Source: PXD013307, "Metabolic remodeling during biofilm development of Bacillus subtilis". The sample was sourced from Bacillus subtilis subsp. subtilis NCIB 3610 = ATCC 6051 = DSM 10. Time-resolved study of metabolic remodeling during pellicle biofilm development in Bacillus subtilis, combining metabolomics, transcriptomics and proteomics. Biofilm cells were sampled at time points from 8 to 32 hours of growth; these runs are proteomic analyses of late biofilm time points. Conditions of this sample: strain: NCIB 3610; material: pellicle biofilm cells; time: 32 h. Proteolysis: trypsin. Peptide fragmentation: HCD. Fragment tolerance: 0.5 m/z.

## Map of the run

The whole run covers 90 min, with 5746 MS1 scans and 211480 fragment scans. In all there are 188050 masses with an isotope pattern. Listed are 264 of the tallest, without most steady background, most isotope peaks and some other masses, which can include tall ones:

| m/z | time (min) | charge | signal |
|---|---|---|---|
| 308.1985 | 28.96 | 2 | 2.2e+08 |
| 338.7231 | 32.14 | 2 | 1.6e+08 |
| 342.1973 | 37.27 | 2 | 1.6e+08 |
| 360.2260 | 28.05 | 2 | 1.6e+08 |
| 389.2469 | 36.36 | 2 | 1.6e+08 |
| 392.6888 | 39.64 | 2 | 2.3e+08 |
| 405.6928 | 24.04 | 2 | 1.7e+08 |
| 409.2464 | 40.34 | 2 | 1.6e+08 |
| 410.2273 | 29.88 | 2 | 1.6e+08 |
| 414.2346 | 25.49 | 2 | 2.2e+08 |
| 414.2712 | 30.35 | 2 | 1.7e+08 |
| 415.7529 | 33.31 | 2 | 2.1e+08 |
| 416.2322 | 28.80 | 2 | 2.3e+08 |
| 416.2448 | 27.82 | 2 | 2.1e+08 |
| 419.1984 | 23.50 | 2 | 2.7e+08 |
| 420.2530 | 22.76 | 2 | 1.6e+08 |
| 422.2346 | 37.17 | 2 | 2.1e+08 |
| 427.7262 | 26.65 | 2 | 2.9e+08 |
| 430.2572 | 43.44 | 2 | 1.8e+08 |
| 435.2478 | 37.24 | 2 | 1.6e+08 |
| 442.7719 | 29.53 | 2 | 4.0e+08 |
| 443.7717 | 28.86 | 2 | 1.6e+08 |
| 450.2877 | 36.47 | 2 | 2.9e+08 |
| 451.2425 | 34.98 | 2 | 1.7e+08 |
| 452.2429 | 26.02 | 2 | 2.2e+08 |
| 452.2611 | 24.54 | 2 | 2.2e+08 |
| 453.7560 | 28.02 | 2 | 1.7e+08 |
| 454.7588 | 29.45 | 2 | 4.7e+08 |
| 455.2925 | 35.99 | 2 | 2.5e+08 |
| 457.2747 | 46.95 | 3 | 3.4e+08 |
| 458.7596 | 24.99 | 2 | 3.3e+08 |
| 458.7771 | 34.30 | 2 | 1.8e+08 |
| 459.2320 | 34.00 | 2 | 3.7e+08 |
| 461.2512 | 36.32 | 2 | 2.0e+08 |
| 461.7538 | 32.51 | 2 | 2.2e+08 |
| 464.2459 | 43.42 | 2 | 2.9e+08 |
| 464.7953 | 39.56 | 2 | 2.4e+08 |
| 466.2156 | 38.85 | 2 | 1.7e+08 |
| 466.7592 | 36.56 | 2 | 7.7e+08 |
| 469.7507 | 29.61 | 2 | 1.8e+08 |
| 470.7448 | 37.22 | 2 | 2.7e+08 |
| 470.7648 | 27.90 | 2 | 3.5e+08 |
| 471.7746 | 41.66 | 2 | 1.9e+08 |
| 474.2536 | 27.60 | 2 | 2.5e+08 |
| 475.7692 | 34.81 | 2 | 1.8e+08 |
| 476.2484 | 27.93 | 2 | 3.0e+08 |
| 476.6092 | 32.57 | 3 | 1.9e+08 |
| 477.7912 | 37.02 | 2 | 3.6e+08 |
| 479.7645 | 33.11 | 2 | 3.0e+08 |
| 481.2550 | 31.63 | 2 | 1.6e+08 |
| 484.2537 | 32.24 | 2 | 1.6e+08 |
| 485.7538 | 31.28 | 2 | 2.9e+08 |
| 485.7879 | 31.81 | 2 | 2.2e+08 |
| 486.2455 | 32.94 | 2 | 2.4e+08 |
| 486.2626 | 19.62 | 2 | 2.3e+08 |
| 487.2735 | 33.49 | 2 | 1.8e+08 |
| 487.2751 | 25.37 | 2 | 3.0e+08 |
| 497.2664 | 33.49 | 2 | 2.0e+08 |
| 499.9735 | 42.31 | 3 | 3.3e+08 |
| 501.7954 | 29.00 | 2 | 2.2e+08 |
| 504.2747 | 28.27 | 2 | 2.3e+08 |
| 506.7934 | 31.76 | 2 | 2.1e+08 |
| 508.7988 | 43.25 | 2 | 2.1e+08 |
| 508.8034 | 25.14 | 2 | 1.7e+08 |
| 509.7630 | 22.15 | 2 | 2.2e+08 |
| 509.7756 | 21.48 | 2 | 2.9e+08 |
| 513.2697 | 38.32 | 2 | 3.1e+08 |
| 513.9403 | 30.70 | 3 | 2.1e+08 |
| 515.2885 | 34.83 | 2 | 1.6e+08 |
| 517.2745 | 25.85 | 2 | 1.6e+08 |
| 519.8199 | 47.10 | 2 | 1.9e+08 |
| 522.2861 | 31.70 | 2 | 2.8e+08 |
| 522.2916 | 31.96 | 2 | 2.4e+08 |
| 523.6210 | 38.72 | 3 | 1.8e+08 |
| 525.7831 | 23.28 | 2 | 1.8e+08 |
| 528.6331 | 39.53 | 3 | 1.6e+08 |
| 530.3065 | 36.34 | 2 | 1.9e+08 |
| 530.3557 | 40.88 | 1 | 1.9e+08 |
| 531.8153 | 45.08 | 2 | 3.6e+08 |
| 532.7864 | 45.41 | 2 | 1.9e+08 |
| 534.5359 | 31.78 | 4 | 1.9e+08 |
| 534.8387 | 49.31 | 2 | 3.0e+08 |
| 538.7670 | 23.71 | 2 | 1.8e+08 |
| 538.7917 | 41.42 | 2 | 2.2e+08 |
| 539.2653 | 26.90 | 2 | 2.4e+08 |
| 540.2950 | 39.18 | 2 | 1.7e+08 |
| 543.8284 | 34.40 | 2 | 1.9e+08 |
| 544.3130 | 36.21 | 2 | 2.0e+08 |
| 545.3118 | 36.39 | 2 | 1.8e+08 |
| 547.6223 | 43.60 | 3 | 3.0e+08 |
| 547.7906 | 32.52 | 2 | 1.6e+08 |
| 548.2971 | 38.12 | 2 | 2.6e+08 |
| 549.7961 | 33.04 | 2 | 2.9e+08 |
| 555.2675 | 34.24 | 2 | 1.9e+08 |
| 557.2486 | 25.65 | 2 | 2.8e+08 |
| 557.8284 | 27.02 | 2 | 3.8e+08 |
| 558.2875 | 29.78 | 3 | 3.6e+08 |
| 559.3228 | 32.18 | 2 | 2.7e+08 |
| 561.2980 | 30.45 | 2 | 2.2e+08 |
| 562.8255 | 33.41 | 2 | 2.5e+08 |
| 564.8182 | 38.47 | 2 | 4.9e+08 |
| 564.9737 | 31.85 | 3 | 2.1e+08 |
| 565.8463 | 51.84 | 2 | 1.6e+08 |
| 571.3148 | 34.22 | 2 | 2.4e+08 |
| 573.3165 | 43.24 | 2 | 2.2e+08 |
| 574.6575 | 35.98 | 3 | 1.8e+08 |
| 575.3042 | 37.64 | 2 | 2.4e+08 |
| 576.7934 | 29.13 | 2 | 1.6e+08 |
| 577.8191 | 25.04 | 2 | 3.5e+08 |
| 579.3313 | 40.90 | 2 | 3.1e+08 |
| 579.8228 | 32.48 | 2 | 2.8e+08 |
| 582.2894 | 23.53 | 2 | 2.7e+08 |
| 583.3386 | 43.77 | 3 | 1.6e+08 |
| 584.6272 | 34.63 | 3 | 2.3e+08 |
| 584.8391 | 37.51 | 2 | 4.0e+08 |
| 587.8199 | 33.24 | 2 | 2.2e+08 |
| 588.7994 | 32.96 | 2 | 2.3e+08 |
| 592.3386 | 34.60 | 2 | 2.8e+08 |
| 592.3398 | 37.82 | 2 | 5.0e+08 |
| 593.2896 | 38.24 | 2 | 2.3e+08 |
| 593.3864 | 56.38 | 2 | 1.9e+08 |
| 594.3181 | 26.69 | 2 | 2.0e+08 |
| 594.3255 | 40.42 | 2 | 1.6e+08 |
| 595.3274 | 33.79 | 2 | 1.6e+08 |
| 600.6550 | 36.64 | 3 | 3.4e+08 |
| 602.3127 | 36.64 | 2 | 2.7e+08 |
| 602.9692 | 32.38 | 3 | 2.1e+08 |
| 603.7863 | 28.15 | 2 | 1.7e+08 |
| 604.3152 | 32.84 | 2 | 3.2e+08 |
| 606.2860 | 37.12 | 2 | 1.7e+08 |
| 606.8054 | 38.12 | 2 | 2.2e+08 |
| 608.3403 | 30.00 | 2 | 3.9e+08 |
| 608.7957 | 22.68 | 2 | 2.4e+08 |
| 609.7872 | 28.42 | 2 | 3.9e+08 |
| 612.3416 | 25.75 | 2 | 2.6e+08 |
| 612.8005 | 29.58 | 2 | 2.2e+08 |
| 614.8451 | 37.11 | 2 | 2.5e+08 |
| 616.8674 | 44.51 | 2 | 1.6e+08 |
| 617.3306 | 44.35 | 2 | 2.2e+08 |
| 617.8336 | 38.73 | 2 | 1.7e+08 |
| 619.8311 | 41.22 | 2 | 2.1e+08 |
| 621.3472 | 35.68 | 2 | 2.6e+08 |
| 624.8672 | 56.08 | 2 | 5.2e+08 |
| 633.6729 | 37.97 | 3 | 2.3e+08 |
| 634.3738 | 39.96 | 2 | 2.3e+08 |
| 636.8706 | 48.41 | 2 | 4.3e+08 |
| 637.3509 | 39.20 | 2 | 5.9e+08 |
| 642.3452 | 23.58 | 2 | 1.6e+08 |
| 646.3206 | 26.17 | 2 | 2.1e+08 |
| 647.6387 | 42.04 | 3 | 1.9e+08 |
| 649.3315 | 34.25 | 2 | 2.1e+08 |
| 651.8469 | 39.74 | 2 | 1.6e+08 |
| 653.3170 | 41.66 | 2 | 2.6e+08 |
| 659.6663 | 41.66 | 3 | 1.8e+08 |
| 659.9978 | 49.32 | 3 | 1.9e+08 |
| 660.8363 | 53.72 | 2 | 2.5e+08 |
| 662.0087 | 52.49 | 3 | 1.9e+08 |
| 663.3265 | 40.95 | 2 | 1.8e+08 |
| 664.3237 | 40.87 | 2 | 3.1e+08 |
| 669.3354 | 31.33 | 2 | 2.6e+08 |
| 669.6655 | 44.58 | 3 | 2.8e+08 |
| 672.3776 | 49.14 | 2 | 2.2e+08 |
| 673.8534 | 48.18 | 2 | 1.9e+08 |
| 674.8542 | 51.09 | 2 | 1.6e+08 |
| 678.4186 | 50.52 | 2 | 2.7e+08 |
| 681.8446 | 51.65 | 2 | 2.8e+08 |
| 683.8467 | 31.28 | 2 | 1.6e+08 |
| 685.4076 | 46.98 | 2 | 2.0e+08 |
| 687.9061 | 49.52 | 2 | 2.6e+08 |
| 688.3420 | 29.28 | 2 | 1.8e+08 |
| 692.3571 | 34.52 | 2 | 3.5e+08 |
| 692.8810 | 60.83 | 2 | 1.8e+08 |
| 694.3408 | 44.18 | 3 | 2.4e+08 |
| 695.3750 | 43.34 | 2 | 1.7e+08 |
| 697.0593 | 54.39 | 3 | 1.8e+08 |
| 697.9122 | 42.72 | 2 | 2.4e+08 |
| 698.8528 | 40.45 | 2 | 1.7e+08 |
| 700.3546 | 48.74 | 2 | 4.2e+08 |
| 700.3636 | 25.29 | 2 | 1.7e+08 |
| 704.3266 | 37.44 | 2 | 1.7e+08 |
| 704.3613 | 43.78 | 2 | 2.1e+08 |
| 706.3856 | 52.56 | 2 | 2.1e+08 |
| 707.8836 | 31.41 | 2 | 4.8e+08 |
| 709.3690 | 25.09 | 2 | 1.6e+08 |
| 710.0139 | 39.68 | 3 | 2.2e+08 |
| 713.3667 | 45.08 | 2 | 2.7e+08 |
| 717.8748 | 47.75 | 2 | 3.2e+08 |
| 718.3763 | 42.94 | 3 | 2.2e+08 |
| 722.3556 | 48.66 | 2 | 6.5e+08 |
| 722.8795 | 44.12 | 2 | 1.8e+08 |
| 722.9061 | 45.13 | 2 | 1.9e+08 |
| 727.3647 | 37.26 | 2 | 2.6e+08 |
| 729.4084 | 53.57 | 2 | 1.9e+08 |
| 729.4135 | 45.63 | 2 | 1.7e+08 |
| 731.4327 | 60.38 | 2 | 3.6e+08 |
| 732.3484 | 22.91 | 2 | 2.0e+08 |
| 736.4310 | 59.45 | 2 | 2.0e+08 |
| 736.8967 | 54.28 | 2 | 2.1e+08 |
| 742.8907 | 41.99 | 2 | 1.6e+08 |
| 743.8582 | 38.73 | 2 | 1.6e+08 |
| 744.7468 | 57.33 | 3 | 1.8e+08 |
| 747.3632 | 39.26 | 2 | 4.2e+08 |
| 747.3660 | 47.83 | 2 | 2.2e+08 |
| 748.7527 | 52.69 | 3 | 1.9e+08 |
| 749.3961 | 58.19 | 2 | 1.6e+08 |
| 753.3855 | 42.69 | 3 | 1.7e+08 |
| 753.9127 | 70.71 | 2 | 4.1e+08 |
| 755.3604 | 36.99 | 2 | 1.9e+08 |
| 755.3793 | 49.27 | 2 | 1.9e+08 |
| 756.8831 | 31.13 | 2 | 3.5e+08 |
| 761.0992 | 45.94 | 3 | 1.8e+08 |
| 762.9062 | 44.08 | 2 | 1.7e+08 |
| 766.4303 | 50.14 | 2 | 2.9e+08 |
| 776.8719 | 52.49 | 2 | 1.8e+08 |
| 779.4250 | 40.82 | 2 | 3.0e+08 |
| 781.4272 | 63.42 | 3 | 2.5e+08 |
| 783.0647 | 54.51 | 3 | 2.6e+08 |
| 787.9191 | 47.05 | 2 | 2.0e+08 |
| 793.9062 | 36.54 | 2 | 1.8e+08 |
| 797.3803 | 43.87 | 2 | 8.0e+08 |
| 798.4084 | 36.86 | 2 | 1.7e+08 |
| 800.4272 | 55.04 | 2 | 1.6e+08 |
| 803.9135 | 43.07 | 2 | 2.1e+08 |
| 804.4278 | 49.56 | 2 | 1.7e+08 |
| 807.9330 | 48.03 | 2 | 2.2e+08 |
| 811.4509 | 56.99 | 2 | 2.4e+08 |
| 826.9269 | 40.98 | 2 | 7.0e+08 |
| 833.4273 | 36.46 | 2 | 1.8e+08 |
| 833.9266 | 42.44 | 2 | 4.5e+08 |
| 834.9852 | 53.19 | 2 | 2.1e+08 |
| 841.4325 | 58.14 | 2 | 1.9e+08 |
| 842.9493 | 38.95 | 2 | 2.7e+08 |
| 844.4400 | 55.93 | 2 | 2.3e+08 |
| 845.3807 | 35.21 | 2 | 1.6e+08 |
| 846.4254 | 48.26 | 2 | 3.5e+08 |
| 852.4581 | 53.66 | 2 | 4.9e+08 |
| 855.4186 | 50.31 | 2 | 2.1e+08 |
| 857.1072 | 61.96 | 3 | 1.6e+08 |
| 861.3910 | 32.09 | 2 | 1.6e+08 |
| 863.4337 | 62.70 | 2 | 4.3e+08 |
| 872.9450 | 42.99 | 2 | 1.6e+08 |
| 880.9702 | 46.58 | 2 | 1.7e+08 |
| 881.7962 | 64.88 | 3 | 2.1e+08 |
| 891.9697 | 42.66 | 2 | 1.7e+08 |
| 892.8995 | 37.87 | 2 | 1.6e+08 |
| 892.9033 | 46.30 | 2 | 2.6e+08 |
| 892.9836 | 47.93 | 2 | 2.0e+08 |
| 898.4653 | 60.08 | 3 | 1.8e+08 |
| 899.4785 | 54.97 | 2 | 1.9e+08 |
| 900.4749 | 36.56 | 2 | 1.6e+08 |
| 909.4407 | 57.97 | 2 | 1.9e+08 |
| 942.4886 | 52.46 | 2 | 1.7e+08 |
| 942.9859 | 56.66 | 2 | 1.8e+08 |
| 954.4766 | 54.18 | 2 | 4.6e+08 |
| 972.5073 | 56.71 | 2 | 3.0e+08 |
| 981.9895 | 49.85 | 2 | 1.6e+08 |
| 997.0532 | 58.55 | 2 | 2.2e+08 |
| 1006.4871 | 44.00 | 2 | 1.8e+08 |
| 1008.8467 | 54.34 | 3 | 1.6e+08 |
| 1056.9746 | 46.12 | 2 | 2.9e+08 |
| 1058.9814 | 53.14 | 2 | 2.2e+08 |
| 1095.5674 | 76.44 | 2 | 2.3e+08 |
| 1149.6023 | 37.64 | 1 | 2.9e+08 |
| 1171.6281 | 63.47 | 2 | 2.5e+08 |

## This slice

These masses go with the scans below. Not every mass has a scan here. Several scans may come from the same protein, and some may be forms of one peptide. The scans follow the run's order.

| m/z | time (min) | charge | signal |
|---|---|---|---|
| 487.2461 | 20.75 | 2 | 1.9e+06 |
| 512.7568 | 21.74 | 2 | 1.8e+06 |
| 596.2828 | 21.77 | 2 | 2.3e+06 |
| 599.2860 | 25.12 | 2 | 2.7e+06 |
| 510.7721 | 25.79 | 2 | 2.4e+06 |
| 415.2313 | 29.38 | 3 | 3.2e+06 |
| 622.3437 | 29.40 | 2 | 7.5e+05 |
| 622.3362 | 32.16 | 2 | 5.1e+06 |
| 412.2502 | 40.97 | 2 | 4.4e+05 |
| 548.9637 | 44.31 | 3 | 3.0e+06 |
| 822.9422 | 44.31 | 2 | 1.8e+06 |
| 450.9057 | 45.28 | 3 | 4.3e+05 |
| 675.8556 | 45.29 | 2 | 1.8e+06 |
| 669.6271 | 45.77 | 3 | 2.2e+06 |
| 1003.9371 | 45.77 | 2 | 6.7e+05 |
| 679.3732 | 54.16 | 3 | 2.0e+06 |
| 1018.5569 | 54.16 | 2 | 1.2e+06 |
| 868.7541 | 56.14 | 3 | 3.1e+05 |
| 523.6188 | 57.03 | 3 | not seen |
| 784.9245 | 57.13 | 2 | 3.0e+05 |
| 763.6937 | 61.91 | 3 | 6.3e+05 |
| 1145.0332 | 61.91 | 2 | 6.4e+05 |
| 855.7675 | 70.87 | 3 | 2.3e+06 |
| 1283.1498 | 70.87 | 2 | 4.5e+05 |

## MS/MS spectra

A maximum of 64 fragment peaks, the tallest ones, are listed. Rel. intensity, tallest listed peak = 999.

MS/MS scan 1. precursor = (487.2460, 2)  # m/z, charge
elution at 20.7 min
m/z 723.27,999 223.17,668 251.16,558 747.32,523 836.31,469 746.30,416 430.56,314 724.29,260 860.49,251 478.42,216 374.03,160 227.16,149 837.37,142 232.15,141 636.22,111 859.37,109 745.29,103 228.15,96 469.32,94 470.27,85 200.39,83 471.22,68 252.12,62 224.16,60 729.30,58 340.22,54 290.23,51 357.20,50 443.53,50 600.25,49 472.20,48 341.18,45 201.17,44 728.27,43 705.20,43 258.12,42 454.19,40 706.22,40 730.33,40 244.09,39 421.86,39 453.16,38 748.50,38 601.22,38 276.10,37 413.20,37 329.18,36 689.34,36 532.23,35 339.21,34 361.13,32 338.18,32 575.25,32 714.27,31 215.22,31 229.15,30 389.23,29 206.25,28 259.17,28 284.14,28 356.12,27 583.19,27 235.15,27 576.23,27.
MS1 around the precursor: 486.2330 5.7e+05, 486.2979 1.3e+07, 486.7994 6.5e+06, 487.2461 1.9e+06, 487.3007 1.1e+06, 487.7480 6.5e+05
Best match: HLSFQEGR
Chance of being right: 98%
Protein: Rqc2 homolog RqcH (rqcH, O34693)
Fragment ions: 232.15 = y2 | 361.13 = y3 | 636.22 = y5 | 723.27 = y6 | 836.31 = y7 | 251.16 = b2 | 338.18 = b3 | 705.20 = y6-H2O | 223.17 = a2 | 478.42 = p-H2O 2+ | 837.37 = y7 13C

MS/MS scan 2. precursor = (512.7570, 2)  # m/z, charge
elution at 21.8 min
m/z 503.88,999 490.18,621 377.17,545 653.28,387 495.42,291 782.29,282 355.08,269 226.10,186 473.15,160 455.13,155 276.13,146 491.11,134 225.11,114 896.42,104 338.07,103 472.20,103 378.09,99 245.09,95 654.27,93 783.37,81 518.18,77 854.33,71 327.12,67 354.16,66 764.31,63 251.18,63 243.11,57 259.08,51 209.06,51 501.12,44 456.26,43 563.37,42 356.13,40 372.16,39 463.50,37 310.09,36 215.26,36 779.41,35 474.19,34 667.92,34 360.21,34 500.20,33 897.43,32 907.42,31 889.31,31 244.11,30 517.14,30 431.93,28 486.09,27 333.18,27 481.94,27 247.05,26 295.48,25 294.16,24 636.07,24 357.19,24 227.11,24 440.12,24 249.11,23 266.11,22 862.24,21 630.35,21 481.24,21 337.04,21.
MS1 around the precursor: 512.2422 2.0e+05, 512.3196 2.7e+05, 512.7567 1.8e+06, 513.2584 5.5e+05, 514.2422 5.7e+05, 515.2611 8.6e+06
Best match: QNEYLTTR
Chance of being right: 99%
Protein: Rqc2 homolog RqcH (rqcH, O34693)
Fragment ions: 276.13 = y2 | 377.17 = y3 | 490.18 = y4 | 653.28 = y5 | 782.29 = y6 | 896.42 = y7 | 243.11 = b2 | 372.16 = b3 | 259.08 = y2-NH3 | 360.21 = y3-NH3 | 472.20 = y4-H2O | 473.15 = y4-NH3 | 764.31 = y6-H2O | 225.11 = b2-H2O | 226.10 = b2-NH3 | 354.16 = b3-H2O | 355.08 = b3-NH3 | 517.14 = b4-H2O | 518.18 = b4-NH3 | 503.88 = p-H2O 2+ | 356.13 = b3-NH3 13C | 378.09 = y3 13C | 474.19 = y4-NH3 13C | 491.11 = y4 13C | 654.27 = y5 13C | 783.37 = y6 13C | 897.43 = y7 13C

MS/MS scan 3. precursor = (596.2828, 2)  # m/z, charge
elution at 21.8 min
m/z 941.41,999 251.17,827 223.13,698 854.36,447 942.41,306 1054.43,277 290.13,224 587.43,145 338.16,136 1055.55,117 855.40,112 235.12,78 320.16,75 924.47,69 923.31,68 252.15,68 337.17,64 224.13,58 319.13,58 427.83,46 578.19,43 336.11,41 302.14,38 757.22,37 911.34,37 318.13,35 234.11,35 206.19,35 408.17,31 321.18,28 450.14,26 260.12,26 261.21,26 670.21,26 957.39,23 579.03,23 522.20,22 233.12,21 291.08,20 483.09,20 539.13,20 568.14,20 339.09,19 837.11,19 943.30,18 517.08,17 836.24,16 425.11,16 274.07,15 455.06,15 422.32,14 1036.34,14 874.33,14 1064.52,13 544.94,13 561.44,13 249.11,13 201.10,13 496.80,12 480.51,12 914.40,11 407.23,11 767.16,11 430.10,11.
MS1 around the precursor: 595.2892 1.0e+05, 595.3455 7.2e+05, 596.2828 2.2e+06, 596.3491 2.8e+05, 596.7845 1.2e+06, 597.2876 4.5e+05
Best match: HLSPSMNSYR
Chance of being right: 99%
Protein: Rqc2 homolog RqcH (rqcH, O34693)
Fragment ions: 670.21 = y5 | 757.22 = y6 | 854.36 = y7 | 941.41 = y8 | 1054.43 = y9 | 251.17 = b2 | 408.17 = y3-NH3 | 923.31 = y8-H2O | 233.12 = b2-H2O | 234.11 = b2-NH3 | 223.13 = a2 | 338.16 = y2 or b3 | 587.43 = p-H2O 2+ | 855.40 = y7 13C | 942.41 = y8 13C | 1055.55 = y9 13C

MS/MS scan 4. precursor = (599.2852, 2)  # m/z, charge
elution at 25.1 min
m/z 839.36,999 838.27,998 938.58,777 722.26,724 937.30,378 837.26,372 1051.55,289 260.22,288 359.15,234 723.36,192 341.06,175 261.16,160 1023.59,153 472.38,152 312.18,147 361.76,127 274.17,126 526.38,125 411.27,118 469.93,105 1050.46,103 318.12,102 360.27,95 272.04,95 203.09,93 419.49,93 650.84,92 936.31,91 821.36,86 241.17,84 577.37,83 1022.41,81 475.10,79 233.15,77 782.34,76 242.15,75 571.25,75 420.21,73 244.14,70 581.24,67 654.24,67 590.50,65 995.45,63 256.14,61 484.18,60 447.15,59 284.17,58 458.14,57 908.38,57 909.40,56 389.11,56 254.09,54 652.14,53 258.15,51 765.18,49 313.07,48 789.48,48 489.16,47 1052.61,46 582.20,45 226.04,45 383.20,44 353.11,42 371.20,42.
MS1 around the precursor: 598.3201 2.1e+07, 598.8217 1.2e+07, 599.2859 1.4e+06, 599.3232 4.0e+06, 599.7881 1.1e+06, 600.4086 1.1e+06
Best match: DSSSVPVDYTK
Chance of being right: 98%
Protein: Rqc2 homolog RqcH (rqcH, O34693)
Fragment ions: 411.27 = y3 | 526.38 = y4 | 722.26 = y6 | 361.76 = y6 2+ | 821.36 = y7 | 995.45 = y9 | 203.09 = b2 | 1051.55 = b10 | 272.04 = b3-H2O | 359.15 = b4-H2O | 458.14 = b5-H2O | 590.50 = p-H2O 2+ | 723.36 = y6 13C | 1052.61 = b10 13C

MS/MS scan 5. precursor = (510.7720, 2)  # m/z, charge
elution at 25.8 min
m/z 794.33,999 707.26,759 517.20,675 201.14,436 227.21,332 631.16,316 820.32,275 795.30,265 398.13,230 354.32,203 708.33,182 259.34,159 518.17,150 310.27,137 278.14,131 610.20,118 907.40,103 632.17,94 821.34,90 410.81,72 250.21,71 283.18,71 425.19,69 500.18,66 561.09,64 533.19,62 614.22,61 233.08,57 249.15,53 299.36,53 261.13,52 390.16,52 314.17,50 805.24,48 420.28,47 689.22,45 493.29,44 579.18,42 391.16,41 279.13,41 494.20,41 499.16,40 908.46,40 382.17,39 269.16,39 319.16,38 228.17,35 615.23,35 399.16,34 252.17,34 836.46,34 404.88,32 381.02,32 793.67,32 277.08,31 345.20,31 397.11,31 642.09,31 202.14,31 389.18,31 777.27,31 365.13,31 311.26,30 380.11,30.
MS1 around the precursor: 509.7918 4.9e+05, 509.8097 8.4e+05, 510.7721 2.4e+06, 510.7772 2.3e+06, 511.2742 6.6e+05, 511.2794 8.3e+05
Best match: TVLPGQDYK
Chance of being right: 99%
Protein: Rqc2 homolog RqcH (rqcH, O34693)
Fragment ions: 310.27 = y2 | 425.19 = y3 | 610.20 = y5 | 707.26 = y6 | 354.32 = y6 2+ | 820.32 = y7 | 201.14 = b2 | 314.17 = b3 | 689.22 = y6-H2O | 579.18 = b6-NH3 | 708.33 = y6 13C | 821.34 = y7 13C

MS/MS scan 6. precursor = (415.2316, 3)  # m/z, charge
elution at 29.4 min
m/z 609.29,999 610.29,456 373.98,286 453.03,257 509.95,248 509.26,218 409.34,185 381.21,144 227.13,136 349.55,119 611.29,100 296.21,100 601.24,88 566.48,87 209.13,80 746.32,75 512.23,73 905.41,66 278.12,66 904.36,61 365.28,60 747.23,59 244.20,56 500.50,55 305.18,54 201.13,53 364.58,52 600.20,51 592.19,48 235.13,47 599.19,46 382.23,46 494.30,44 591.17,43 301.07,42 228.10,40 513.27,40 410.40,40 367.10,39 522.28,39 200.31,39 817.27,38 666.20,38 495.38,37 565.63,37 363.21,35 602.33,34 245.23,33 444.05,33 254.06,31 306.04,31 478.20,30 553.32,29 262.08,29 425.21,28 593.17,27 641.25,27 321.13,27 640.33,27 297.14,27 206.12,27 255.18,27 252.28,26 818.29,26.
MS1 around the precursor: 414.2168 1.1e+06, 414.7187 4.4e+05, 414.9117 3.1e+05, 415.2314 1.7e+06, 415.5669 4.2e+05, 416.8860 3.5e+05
Best match: LLLSAHPSYSR
Chance of being right: 99%
Protein: Rqc2 homolog RqcH (rqcH, O34693)
Fragment ions: 262.08 = y2 | 425.21 = y3 | 512.23 = y4 | 609.29 = y5 | 305.18 = y5 2+ | 746.32 = y6 | 373.98 = y6 2+ | 817.27 = y7 | 904.36 = y8 | 453.03 = y8 2+ | 509.26 = y9 2+ | 227.13 = b2 | 209.13 = b2-H2O | 296.21 = y5-H2O 2+ or y8-H2O 3+ | 610.29 = y5 13C | 818.29 = y7 13C

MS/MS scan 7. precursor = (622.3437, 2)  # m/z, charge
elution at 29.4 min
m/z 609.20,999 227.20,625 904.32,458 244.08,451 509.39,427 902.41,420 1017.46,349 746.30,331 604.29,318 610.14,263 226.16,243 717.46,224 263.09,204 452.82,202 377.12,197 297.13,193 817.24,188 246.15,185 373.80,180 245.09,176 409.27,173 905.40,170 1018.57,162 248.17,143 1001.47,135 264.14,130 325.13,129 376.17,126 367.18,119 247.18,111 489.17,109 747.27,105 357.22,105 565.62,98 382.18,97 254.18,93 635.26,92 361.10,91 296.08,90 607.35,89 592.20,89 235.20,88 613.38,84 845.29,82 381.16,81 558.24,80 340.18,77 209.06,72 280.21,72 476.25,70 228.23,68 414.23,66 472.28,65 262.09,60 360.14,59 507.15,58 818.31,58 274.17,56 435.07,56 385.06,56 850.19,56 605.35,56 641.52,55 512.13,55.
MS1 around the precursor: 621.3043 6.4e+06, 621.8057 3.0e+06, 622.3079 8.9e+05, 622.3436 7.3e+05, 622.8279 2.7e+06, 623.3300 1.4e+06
Same neutral mass as scan 6, at another charge and at about the same time. The peaks in common include scan 6's y4, y5, y6, y6 2+, y7, y8, y8 2+ and y9 2+.
Best match: LLLSAHPSYSR
Chance of being right: 99%
Protein: Rqc2 homolog RqcH (rqcH, O34693)
Fragment ions: 262.09 = y2 | 512.13 = y4 | 609.20 = y5 | 746.30 = y6 | 373.80 = y6 2+ | 817.24 = y7 | 904.32 = y8 | 452.82 = y8 2+ | 1017.46 = y9 | 509.39 = y9 2+ | 227.20 = b2 | 340.18 = b3 | 635.26 = b6 | 244.08 = y2-H2O | 592.20 = y5-NH3 | 209.06 = b2-H2O | 607.35 = a6 | 409.27 = b4-H2O or y7 2+ | 613.38 = p-H2O 2+ | 610.14 = y5 13C | 747.27 = y6 13C | 818.31 = y7 13C | 905.40 = y8 13C | 1018.57 = y9 13C

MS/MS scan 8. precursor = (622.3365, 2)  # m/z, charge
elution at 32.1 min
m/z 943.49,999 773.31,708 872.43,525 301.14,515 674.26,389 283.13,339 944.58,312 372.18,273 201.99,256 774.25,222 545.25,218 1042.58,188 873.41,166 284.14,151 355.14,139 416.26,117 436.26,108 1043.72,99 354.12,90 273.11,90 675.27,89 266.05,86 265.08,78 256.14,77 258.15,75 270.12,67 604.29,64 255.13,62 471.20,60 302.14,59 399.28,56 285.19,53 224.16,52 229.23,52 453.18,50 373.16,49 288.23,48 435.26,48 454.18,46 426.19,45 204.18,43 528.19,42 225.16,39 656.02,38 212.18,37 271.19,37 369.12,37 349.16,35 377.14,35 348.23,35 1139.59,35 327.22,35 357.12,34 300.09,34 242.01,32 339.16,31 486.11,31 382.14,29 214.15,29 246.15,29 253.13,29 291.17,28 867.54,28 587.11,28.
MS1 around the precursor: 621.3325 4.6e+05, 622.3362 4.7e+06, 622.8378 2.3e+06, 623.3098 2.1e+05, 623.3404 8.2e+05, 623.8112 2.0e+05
Best match: NSVAVVEEQIR
Chance of being right: 99%
Protein: Rqc2 homolog RqcH (rqcH, O34693)
Fragment ions: 288.23 = y2 | 416.26 = y3 | 545.25 = y4 | 674.26 = y5 | 773.31 = y6 | 872.43 = y7 | 943.49 = y8 | 1042.58 = y9 | 201.99 = b2 | 301.14 = b3 | 372.18 = b4 | 471.20 = b5 | 270.12 = y2-H2O | 399.28 = y3-NH3 | 528.19 = y4-NH3 | 283.13 = b3-H2O | 354.12 = b4-H2O | 355.14 = b4-NH3 | 453.18 = b5-H2O | 273.11 = a3 | 373.16 = b4 13C | 675.27 = y5 13C | 774.25 = y6 13C | 873.41 = y7 13C | 944.58 = y8 13C | 1043.72 = y9 13C

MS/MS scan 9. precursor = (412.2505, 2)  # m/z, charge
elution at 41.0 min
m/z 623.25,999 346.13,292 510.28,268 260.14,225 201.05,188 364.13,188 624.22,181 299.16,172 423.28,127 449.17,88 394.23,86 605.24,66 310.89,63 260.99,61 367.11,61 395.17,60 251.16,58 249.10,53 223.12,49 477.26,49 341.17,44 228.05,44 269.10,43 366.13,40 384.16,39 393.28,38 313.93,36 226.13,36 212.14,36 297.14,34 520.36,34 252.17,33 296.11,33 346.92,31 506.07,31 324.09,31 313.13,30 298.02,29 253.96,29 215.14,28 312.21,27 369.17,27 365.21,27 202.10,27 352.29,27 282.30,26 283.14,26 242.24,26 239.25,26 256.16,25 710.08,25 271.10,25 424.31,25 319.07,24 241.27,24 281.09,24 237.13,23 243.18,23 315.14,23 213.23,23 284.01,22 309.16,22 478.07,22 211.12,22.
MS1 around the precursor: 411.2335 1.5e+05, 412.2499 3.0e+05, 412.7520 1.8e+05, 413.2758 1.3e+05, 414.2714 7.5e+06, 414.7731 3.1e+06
Best match: SILSYIK
Chance of being right: 80%
Protein: Uncharacterized HTH-type transcriptional regulator YhgD (yhgD, P32398), if the peptide is right
Fragment ions: 260.14 = y2 | 423.28 = y3 | 510.28 = y4 | 623.25 = y5 | 201.05 = b2 | 296.11 = b3-H2O | 424.31 = y3 13C | 624.22 = y5 13C

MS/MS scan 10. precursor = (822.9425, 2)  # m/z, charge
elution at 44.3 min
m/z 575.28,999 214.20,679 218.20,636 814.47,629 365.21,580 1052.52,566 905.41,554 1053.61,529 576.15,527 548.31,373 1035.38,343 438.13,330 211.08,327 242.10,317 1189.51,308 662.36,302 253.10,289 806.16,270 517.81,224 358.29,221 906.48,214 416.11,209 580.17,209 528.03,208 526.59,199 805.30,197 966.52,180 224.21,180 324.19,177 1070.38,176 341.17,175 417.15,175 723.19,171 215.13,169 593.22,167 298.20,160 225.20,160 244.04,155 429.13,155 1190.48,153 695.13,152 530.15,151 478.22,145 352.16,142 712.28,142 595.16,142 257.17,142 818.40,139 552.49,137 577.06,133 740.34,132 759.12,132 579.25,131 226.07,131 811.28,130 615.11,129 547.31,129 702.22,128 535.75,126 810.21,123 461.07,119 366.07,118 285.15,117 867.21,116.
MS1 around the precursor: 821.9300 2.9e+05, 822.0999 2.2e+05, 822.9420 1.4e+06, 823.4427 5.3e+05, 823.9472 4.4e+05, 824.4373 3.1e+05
Best match: QIVDHFSGVSPLFAK
Chance of being right: 99%
Protein: Rqc2 homolog RqcH (rqcH, O34693)
Fragment ions: 218.20 = y2 | 365.21 = y3 | 478.22 = y4 | 575.28 = y5 | 662.36 = y6 | 818.40 = y8 | 905.41 = y9 | 1052.52 = y10 | 1189.51 = y11 | 759.12 = y14 2+ | 242.10 = b2 | 341.17 = b3 | 593.22 = b5 | 740.34 = b6 | 1070.38 = b10 | 324.19 = b3-NH3 | 438.13 = b4-H2O | 966.52 = b9-NH3 | 214.20 = a2 | 712.28 = a6 | 366.07 = y3 13C | 906.48 = y9 13C | 1190.48 = y11 13C

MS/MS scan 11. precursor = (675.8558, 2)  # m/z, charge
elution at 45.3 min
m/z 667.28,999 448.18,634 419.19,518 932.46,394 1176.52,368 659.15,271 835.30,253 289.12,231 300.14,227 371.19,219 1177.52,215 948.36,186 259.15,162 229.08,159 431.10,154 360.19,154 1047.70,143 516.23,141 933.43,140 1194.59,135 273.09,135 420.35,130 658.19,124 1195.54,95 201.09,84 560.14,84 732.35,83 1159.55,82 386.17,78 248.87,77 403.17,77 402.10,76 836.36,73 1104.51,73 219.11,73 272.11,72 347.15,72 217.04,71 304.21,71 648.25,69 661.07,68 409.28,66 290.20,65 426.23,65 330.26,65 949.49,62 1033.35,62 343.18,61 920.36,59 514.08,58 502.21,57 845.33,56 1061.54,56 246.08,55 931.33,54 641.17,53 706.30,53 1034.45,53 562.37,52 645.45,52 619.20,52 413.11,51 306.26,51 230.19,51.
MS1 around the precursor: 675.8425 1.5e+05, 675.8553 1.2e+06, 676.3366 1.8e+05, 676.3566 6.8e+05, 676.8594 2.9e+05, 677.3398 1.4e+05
Best match: RFDSLSELLDR
Chance of being right: 99%
Protein: Rqc2 homolog RqcH (rqcH, O34693)
Fragment ions: 403.17 = y3 | 516.23 = y4 | 645.45 = y5 | 732.35 = y6 | 845.33 = y7 | 932.46 = y8 | 1194.59 = y10 | 304.21 = b2 | 419.19 = b3 | 619.20 = b5 | 706.30 = b6 | 835.30 = b7 | 948.36 = b8 | 1061.54 = b9 | 1176.52 = b10 | 272.11 = y2-H2O | 273.09 = y2-NH3 | 386.17 = y3-NH3 | 402.10 = b3-NH3 | 931.33 = b8-NH3 | 1159.55 = b10-NH3 | 667.28 = p-H2O 2+ | 420.35 = b3 13C | 836.36 = b7 13C | 933.43 = y8 13C | 949.49 = b8 13C | 1195.54 = y10 13C

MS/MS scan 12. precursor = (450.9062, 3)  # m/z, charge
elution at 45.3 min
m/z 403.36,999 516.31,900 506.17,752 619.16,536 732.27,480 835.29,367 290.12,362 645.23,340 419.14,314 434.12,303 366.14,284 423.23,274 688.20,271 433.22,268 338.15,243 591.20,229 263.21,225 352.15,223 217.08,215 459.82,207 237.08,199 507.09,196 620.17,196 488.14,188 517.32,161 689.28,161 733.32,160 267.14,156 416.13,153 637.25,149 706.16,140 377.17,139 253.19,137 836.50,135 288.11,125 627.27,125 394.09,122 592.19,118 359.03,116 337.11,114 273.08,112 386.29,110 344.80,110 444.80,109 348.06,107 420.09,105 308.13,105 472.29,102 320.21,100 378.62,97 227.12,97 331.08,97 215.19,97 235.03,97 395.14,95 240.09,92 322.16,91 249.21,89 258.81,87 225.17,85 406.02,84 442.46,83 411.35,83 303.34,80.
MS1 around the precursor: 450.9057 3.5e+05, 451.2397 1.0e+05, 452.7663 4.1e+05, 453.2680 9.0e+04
The same neutral mass as scan 11, at another charge and at about the same time. The peaks in common include scan 11's b3, b5, b6, b7, y3, y4, y5 and y6.
Best match: RFDSLSELLDR
Chance of being right: 99%
Protein: Rqc2 homolog RqcH (rqcH, O34693)
Fragment ions: 290.12 = y2 | 403.36 = y3 | 516.31 = y4 | 645.23 = y5 | 732.27 = y6 | 423.23 = y7 2+ | 419.14 = b3 | 506.17 = b4 | 619.16 = b5 | 706.16 = b6 | 835.29 = b7 | 488.14 = b4-H2O | 420.09 = b3 13C | 507.09 = b4 13C | 517.32 = y4 13C | 620.17 = b5 13C | 733.32 = y6 13C

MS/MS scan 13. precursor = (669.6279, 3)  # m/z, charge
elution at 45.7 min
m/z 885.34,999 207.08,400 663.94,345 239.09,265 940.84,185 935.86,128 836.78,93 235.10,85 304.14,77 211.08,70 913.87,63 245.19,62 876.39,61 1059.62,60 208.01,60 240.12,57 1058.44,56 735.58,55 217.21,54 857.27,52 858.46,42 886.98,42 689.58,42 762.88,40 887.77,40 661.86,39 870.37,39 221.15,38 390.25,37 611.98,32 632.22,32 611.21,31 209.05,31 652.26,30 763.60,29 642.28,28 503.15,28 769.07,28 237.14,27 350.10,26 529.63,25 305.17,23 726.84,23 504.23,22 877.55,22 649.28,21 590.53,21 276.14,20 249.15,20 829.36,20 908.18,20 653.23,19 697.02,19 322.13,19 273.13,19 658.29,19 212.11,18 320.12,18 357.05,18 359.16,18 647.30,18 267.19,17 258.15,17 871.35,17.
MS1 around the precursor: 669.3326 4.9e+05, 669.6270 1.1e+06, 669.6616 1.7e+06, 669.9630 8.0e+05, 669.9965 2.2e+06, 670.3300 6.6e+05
Best match: SFDGMFTYGMTHELNEK
Chance of being right: 99%
Protein: Rqc2 homolog RqcH (rqcH, O34693)
Fragment ions: 276.14 = y2 | 390.25 = y3 | 503.15 = y4 | 632.22 = y5 | 870.37 = y7 | 1058.44 = y9 | 661.86 = y11 2+ | 735.58 = y12 2+ | 829.36 = y14 2+ | 886.98 = y15 2+ | 235.10 = b2 | 350.10 = b3 | 207.08 = a2 | 663.94 = p-H2O 3+ | 871.35 = y7 13C

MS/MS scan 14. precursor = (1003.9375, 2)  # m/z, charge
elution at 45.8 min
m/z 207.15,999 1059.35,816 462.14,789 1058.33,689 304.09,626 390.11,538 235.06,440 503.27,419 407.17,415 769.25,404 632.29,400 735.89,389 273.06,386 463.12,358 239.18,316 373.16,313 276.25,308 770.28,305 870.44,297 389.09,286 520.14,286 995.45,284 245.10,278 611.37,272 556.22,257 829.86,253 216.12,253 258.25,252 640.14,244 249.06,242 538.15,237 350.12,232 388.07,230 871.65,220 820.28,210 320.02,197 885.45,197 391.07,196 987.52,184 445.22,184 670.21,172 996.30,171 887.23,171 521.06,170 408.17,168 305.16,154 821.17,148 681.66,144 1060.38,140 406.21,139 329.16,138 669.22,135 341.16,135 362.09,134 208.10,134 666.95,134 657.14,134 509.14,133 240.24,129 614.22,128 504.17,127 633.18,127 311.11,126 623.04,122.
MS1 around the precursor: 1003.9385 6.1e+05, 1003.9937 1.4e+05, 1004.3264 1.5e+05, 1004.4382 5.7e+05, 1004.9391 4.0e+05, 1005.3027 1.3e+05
Same neutral mass as scan 13, in a different charge state and at about the same time. The peaks in common include scan 13's b2, b3, y2, y3, y4, y5, y7 and y9.
Best match: SFDGMFTYGMTHELNEK
Chance of being right: 99%
Protein: Rqc2 homolog RqcH (rqcH, O34693)
Fragment ions: 276.25 = y2 | 390.11 = y3 | 503.27 = y4 | 632.29 = y5 | 769.25 = y6 | 870.44 = y7 | 1058.33 = y9 | 611.37 = y10 2+ | 235.06 = b2 | 350.12 = b3 | 407.17 = b4 | 538.15 = b5 | 373.16 = y3-NH3 | 389.09 = b4-H2O | 520.14 = b5-H2O | 207.15 = a2 | 657.14 = a6 | 391.07 = y3 13C | 504.17 = y4 13C | 633.18 = y5 13C

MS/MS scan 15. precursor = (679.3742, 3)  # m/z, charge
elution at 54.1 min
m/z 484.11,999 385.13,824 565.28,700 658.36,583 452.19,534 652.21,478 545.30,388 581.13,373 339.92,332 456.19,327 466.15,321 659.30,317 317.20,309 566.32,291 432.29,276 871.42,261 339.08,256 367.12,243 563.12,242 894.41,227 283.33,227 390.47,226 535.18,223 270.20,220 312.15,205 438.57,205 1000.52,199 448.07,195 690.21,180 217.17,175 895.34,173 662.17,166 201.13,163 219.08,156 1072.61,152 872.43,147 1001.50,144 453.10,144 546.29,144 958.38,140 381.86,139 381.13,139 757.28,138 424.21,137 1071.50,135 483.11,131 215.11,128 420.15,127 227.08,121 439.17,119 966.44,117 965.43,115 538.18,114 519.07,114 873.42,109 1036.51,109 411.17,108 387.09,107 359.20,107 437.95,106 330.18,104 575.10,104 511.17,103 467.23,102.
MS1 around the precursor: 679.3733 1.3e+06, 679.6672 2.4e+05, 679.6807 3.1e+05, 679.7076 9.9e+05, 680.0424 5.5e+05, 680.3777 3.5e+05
Best match: HSNIILTDAAENVIIDGLK
Chance of being right: 99%
Protein: Rqc2 homolog RqcH (rqcH, O34693)
Fragment ions: 317.20 = y3 | 432.29 = y4 | 545.30 = y5 | 658.36 = y6 | 871.42 = y8 | 1000.52 = y9 | 1071.50 = y10 | 339.08 = b3 | 452.19 = b4 | 565.28 = b5 | 283.33 = b5 2+ | 339.92 = b6 2+ | 390.47 = b7 2+ | 894.41 = b8 | 965.43 = b9 | 1036.51 = b10 | 519.07 = b10 2+ | 424.21 = a4 | 453.10 = b4 13C | 546.29 = y5 13C | 566.32 = b5 13C | 659.30 = y6 13C | 872.43 = y8 13C | 1001.50 = y9 13C

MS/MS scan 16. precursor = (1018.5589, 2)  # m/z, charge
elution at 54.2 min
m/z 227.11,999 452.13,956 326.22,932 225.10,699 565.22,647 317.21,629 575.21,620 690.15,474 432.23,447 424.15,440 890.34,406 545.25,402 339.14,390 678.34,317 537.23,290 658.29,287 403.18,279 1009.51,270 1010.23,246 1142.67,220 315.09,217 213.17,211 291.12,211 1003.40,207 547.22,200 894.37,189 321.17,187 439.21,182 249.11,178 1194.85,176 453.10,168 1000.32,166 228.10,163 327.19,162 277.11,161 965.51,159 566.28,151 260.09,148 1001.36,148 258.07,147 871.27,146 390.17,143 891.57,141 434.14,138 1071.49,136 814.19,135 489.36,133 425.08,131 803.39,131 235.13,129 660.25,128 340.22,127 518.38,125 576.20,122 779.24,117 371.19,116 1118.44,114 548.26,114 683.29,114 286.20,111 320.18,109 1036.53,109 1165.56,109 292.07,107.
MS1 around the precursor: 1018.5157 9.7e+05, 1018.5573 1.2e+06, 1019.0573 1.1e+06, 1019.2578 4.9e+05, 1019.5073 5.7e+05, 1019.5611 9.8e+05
The same neutral mass as scan 15, at another charge and at about the same time. The peaks in common include that scan's b8, b9, b10, y3, y4, y5, y6 and y10.
Best match: HSNIILTDAAENVIIDGLK
Chance of being right: 99%
Protein: Rqc2 homolog RqcH (rqcH, O34693)
Fragment ions: 260.09 = y2 | 317.21 = y3 | 432.23 = y4 | 545.25 = y5 | 658.29 = y6 | 1071.49 = y10 | 1142.67 = y11 | 225.10 = b2 | 339.14 = b3 | 452.13 = b4 | 565.22 = b5 | 678.34 = b6 | 894.37 = b8 | 965.51 = b9 | 1036.53 = b10 | 1165.56 = b11 | 321.17 = b3-H2O | 434.14 = b4-H2O | 547.22 = b5-H2O | 424.15 = a4 | 537.23 = a5 | 1009.51 = p-H2O 2+ | 453.10 = b4 13C | 566.28 = b5 13C

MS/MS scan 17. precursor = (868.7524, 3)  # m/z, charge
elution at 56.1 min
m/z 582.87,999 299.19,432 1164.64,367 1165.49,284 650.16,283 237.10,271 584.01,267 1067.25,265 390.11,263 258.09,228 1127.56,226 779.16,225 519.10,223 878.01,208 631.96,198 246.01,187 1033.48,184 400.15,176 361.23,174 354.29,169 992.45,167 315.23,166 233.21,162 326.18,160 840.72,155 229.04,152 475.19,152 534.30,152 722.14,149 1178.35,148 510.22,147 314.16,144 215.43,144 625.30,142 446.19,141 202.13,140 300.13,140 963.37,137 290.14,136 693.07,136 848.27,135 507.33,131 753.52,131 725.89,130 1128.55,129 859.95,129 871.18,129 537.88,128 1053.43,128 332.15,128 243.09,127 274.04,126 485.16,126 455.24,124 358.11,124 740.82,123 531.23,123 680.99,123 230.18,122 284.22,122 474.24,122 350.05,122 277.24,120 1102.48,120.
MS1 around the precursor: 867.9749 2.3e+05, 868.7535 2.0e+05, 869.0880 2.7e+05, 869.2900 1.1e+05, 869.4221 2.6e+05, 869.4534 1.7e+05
Best match: VHITAQAYENPSEPPMFC(cam)MLLR
Chance of being right: 90%
Protein: Rqc2 homolog RqcH (rqcH, O34693)
Fragment ions: 1164.64 = y9 | 582.87 = y9 2+ | 237.10 = b2 | 350.05 = b3 | 650.16 = b6 | 361.23 = b7 2+ | 507.33 = b9 2+ | 1127.56 = b10 | 1102.48 = b19 2+ | 332.15 = b3-H2O | 1128.55 = b10 13C | 1165.49 = y9 13C

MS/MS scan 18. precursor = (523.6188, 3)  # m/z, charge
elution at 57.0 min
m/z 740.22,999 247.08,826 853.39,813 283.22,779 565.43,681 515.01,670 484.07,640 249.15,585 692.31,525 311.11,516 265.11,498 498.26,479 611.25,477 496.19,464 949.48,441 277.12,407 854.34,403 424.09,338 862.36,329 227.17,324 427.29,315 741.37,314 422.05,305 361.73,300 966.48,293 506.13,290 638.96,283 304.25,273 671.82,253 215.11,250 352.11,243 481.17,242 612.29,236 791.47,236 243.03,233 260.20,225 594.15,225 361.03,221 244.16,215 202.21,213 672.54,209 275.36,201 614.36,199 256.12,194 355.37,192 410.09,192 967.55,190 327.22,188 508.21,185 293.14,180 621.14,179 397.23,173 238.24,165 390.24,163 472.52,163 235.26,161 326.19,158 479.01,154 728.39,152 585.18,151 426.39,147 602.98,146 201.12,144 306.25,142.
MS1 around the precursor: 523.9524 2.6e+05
Best match: EYFYLLELTHLK
Chance of being right: 99%
Protein: Rqc2 homolog RqcH (rqcH, O34693)
Fragment ions: 260.20 = y2 | 397.23 = y3 | 498.26 = y4 | 611.25 = y5 | 306.25 = y5 2+ | 740.22 = y6 | 853.39 = y7 | 427.29 = y7 2+ | 966.48 = y8 | 484.07 = y8 2+ | 565.43 = y9 2+ | 638.96 = y10 2+ | 243.03 = y2-NH3 | 481.17 = y4-NH3 | 422.05 = b3-H2O | 585.18 = b4-H2O | 265.11 = a2 | 612.29 = y5 13C | 741.37 = y6 13C | 854.34 = y7 13C | 967.55 = y8 13C

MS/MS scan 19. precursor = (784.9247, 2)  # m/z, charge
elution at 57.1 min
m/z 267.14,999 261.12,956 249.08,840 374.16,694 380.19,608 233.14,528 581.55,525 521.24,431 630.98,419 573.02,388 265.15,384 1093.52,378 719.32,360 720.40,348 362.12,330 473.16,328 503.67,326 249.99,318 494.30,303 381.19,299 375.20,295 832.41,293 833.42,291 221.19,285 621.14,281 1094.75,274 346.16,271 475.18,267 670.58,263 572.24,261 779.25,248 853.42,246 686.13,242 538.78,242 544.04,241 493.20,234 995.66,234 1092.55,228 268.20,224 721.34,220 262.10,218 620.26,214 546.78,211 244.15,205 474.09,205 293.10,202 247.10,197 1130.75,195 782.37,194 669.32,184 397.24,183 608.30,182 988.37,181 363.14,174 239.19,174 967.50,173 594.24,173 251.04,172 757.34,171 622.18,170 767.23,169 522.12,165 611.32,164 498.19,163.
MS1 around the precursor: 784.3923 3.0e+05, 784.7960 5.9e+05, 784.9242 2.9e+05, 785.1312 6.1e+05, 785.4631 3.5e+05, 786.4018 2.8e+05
Same neutral mass as scan 18, in a different charge state and at about the same time. The peaks in common include that scan's y3, y4, y5 and y7.
Best match: EYFYLLELTHLK
Chance of being right: 90%
Protein: Rqc2 homolog RqcH (rqcH, O34693)
Fragment ions: 397.24 = y3 | 498.19 = y4 | 611.32 = y5 | 853.42 = y7 | 293.10 = b2 | 265.15 = a2

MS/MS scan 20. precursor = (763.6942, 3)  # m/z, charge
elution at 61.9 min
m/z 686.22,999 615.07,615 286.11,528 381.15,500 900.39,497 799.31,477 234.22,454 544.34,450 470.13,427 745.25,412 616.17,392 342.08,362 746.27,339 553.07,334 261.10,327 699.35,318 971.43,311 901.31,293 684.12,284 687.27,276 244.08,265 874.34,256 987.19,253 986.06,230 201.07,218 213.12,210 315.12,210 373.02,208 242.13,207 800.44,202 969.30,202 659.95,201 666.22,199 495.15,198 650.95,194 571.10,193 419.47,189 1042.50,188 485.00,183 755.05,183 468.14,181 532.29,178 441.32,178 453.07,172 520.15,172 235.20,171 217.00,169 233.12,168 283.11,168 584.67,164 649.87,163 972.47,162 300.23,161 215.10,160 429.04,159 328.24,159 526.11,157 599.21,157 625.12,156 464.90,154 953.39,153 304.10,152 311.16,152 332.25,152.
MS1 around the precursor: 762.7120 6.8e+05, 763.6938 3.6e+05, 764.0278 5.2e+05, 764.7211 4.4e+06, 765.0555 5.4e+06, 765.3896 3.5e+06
Best match: SSEPDEQTIMEAATIAAYFSK
Chance of being right: 99%
Protein: Rqc2 homolog RqcH (rqcH, O34693)
Fragment ions: 234.22 = y2 | 381.15 = y3 | 544.34 = y4 | 615.07 = y5 | 686.22 = y6 | 799.31 = y7 | 900.39 = y8 | 971.43 = y9 | 1042.50 = y10 | 304.10 = b3 | 874.34 = b8 | 987.19 = b9 | 659.95 = b12 2+ | 217.00 = y2-NH3 | 526.11 = y4-H2O | 953.39 = y9-H2O | 286.11 = b3-H2O | 969.30 = b9-H2O | 687.27 = y6 13C | 800.44 = y7 13C | 901.31 = y8 13C | 972.47 = y9 13C

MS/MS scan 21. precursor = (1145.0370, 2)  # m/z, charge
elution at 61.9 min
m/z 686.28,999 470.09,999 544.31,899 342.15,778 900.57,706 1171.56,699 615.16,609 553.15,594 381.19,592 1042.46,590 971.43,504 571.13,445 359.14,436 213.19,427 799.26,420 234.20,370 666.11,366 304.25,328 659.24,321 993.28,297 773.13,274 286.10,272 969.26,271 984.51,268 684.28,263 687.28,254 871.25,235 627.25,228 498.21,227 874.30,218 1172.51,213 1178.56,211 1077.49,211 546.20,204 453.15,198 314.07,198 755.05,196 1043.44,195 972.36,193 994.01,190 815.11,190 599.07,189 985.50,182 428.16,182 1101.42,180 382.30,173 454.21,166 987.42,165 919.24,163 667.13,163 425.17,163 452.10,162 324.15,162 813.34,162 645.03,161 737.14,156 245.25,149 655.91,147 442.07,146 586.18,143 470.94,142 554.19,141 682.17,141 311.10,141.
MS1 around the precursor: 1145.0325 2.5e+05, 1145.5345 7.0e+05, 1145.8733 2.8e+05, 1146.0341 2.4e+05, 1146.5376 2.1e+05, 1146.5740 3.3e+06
Same neutral mass as scan 20, in a different charge state and at about the same time. Shared peaks include scan 20's y3, y4, y5, y6, y7, y8, y9 and y10.
Best match: SSEPDEQTIMEAATIAAYFSK
Chance of being right: 99%
Protein: Rqc2 homolog RqcH (rqcH, O34693)
Fragment ions: 234.20 = y2 | 381.19 = y3 | 544.31 = y4 | 615.16 = y5 | 686.28 = y6 | 799.26 = y7 | 900.57 = y8 | 971.43 = y9 | 1042.46 = y10 | 1171.56 = y11 | 586.18 = y11 2+ | 304.25 = b3 | 645.03 = b6 | 773.13 = b7 | 874.30 = b8 | 987.42 = b9 | 286.10 = b3-H2O | 498.21 = b5-H2O | 627.25 = b6-H2O | 969.26 = b9-H2O | 1101.42 = b10-NH3 or y20 2+ | 382.30 = y3 13C | 687.28 = y6 13C | 972.36 = y9 13C | 1043.44 = y10 13C | 1172.51 = y11 13C

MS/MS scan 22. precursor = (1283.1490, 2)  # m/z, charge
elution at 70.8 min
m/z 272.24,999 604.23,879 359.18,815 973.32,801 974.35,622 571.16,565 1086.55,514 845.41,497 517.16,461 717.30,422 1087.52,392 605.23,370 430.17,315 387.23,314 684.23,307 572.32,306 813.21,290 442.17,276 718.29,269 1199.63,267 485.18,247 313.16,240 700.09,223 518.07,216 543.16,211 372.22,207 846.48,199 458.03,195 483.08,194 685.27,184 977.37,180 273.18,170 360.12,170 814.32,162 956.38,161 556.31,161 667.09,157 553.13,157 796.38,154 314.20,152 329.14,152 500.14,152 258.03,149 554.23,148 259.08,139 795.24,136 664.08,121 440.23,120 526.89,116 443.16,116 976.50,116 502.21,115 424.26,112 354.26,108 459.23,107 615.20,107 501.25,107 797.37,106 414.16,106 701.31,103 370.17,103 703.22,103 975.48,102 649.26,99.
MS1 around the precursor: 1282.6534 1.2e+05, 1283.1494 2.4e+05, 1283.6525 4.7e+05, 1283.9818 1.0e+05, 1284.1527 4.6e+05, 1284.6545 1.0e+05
Best match: LAQEEIEYFDQLIQQLSSASPR
Chance of being right: 99%
Protein: Rqc2 homolog RqcH (rqcH, O34693)
Fragment ions: 272.24 = y2 | 359.18 = y3 | 430.17 = y4 | 517.16 = y5 | 604.23 = y6 | 717.30 = y7 | 845.41 = y8 | 973.32 = y9 | 1086.55 = y10 | 1199.63 = y11 | 313.16 = b3 | 442.17 = b4 | 571.16 = b5 | 684.23 = b6 | 813.21 = b7 | 976.50 = b8 | 500.14 = y5-NH3 | 956.38 = y9-NH3 | 553.13 = b5-H2O | 796.38 = b7-NH3 | 414.16 = a4 | 543.16 = a5 | 795.24 = b7-H2O or y14 2+ | 360.12 = y3 13C | 518.07 = y5 13C | 605.23 = y6 13C | 814.32 = b7 13C | 846.48 = y8 13C | 974.35 = y9 13C | 1087.52 = y10 13C

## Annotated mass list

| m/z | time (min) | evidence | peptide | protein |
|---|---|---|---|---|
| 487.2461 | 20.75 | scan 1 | HLSFQEGR | rqcH |
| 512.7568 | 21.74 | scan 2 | QNEYLTTR | rqcH |
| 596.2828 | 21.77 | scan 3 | HLSPSMNSYR | rqcH |
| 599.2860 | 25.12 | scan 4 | DSSSVPVDYTK | rqcH |
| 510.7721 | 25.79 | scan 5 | TVLPGQDYK | rqcH |
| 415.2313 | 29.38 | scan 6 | LLLSAHPSYSR | rqcH |
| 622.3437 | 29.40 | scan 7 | LLLSAHPSYSR | rqcH |
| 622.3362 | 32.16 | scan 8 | NSVAVVEEQIR | rqcH |
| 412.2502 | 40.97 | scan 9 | SILSYIK (uncertain) | yhgD, if the peptide is right |
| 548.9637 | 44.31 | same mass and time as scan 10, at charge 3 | QIVDHFSGVSPLFAK | rqcH |
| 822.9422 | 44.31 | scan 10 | QIVDHFSGVSPLFAK | rqcH |
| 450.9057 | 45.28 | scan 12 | RFDSLSELLDR | rqcH |
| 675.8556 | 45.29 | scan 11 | RFDSLSELLDR | rqcH |
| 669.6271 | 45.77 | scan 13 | SFDGMFTYGMTHELNEK | rqcH |
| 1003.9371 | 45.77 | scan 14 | SFDGMFTYGMTHELNEK | rqcH |
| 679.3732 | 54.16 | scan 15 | HSNIILTDAAENVIIDGLK | rqcH |
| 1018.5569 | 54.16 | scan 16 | HSNIILTDAAENVIIDGLK | rqcH |
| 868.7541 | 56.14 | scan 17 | VHITAQAYENPSEPPMFC(cam)MLLR | rqcH |
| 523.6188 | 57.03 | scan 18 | EYFYLLELTHLK | rqcH |
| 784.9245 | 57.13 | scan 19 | EYFYLLELTHLK | rqcH |
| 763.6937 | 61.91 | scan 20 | SSEPDEQTIMEAATIAAYFSK | rqcH |
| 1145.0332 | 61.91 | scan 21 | SSEPDEQTIMEAATIAAYFSK | rqcH |
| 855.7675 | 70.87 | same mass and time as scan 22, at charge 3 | LAQEEIEYFDQLIQQLSSASPR | rqcH |
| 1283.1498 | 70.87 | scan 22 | LAQEEIEYFDQLIQQLSSASPR | rqcH |

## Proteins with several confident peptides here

- Scans 1, 2, 3, 4, 5, 6, 7, 8, 10, 11, 12, 13, 14, 15, 16, 17, 18, 19, 20, 21 and 22: 15 peptides of Rqc2 homolog RqcH (rqcH, O34693). These scans cover residues 2-18, 48-80, 126-163, 184-191, 195-209, 250-261, 266-276, 385-417, 469-476, 499-519 and 522-532 of its 570 residues.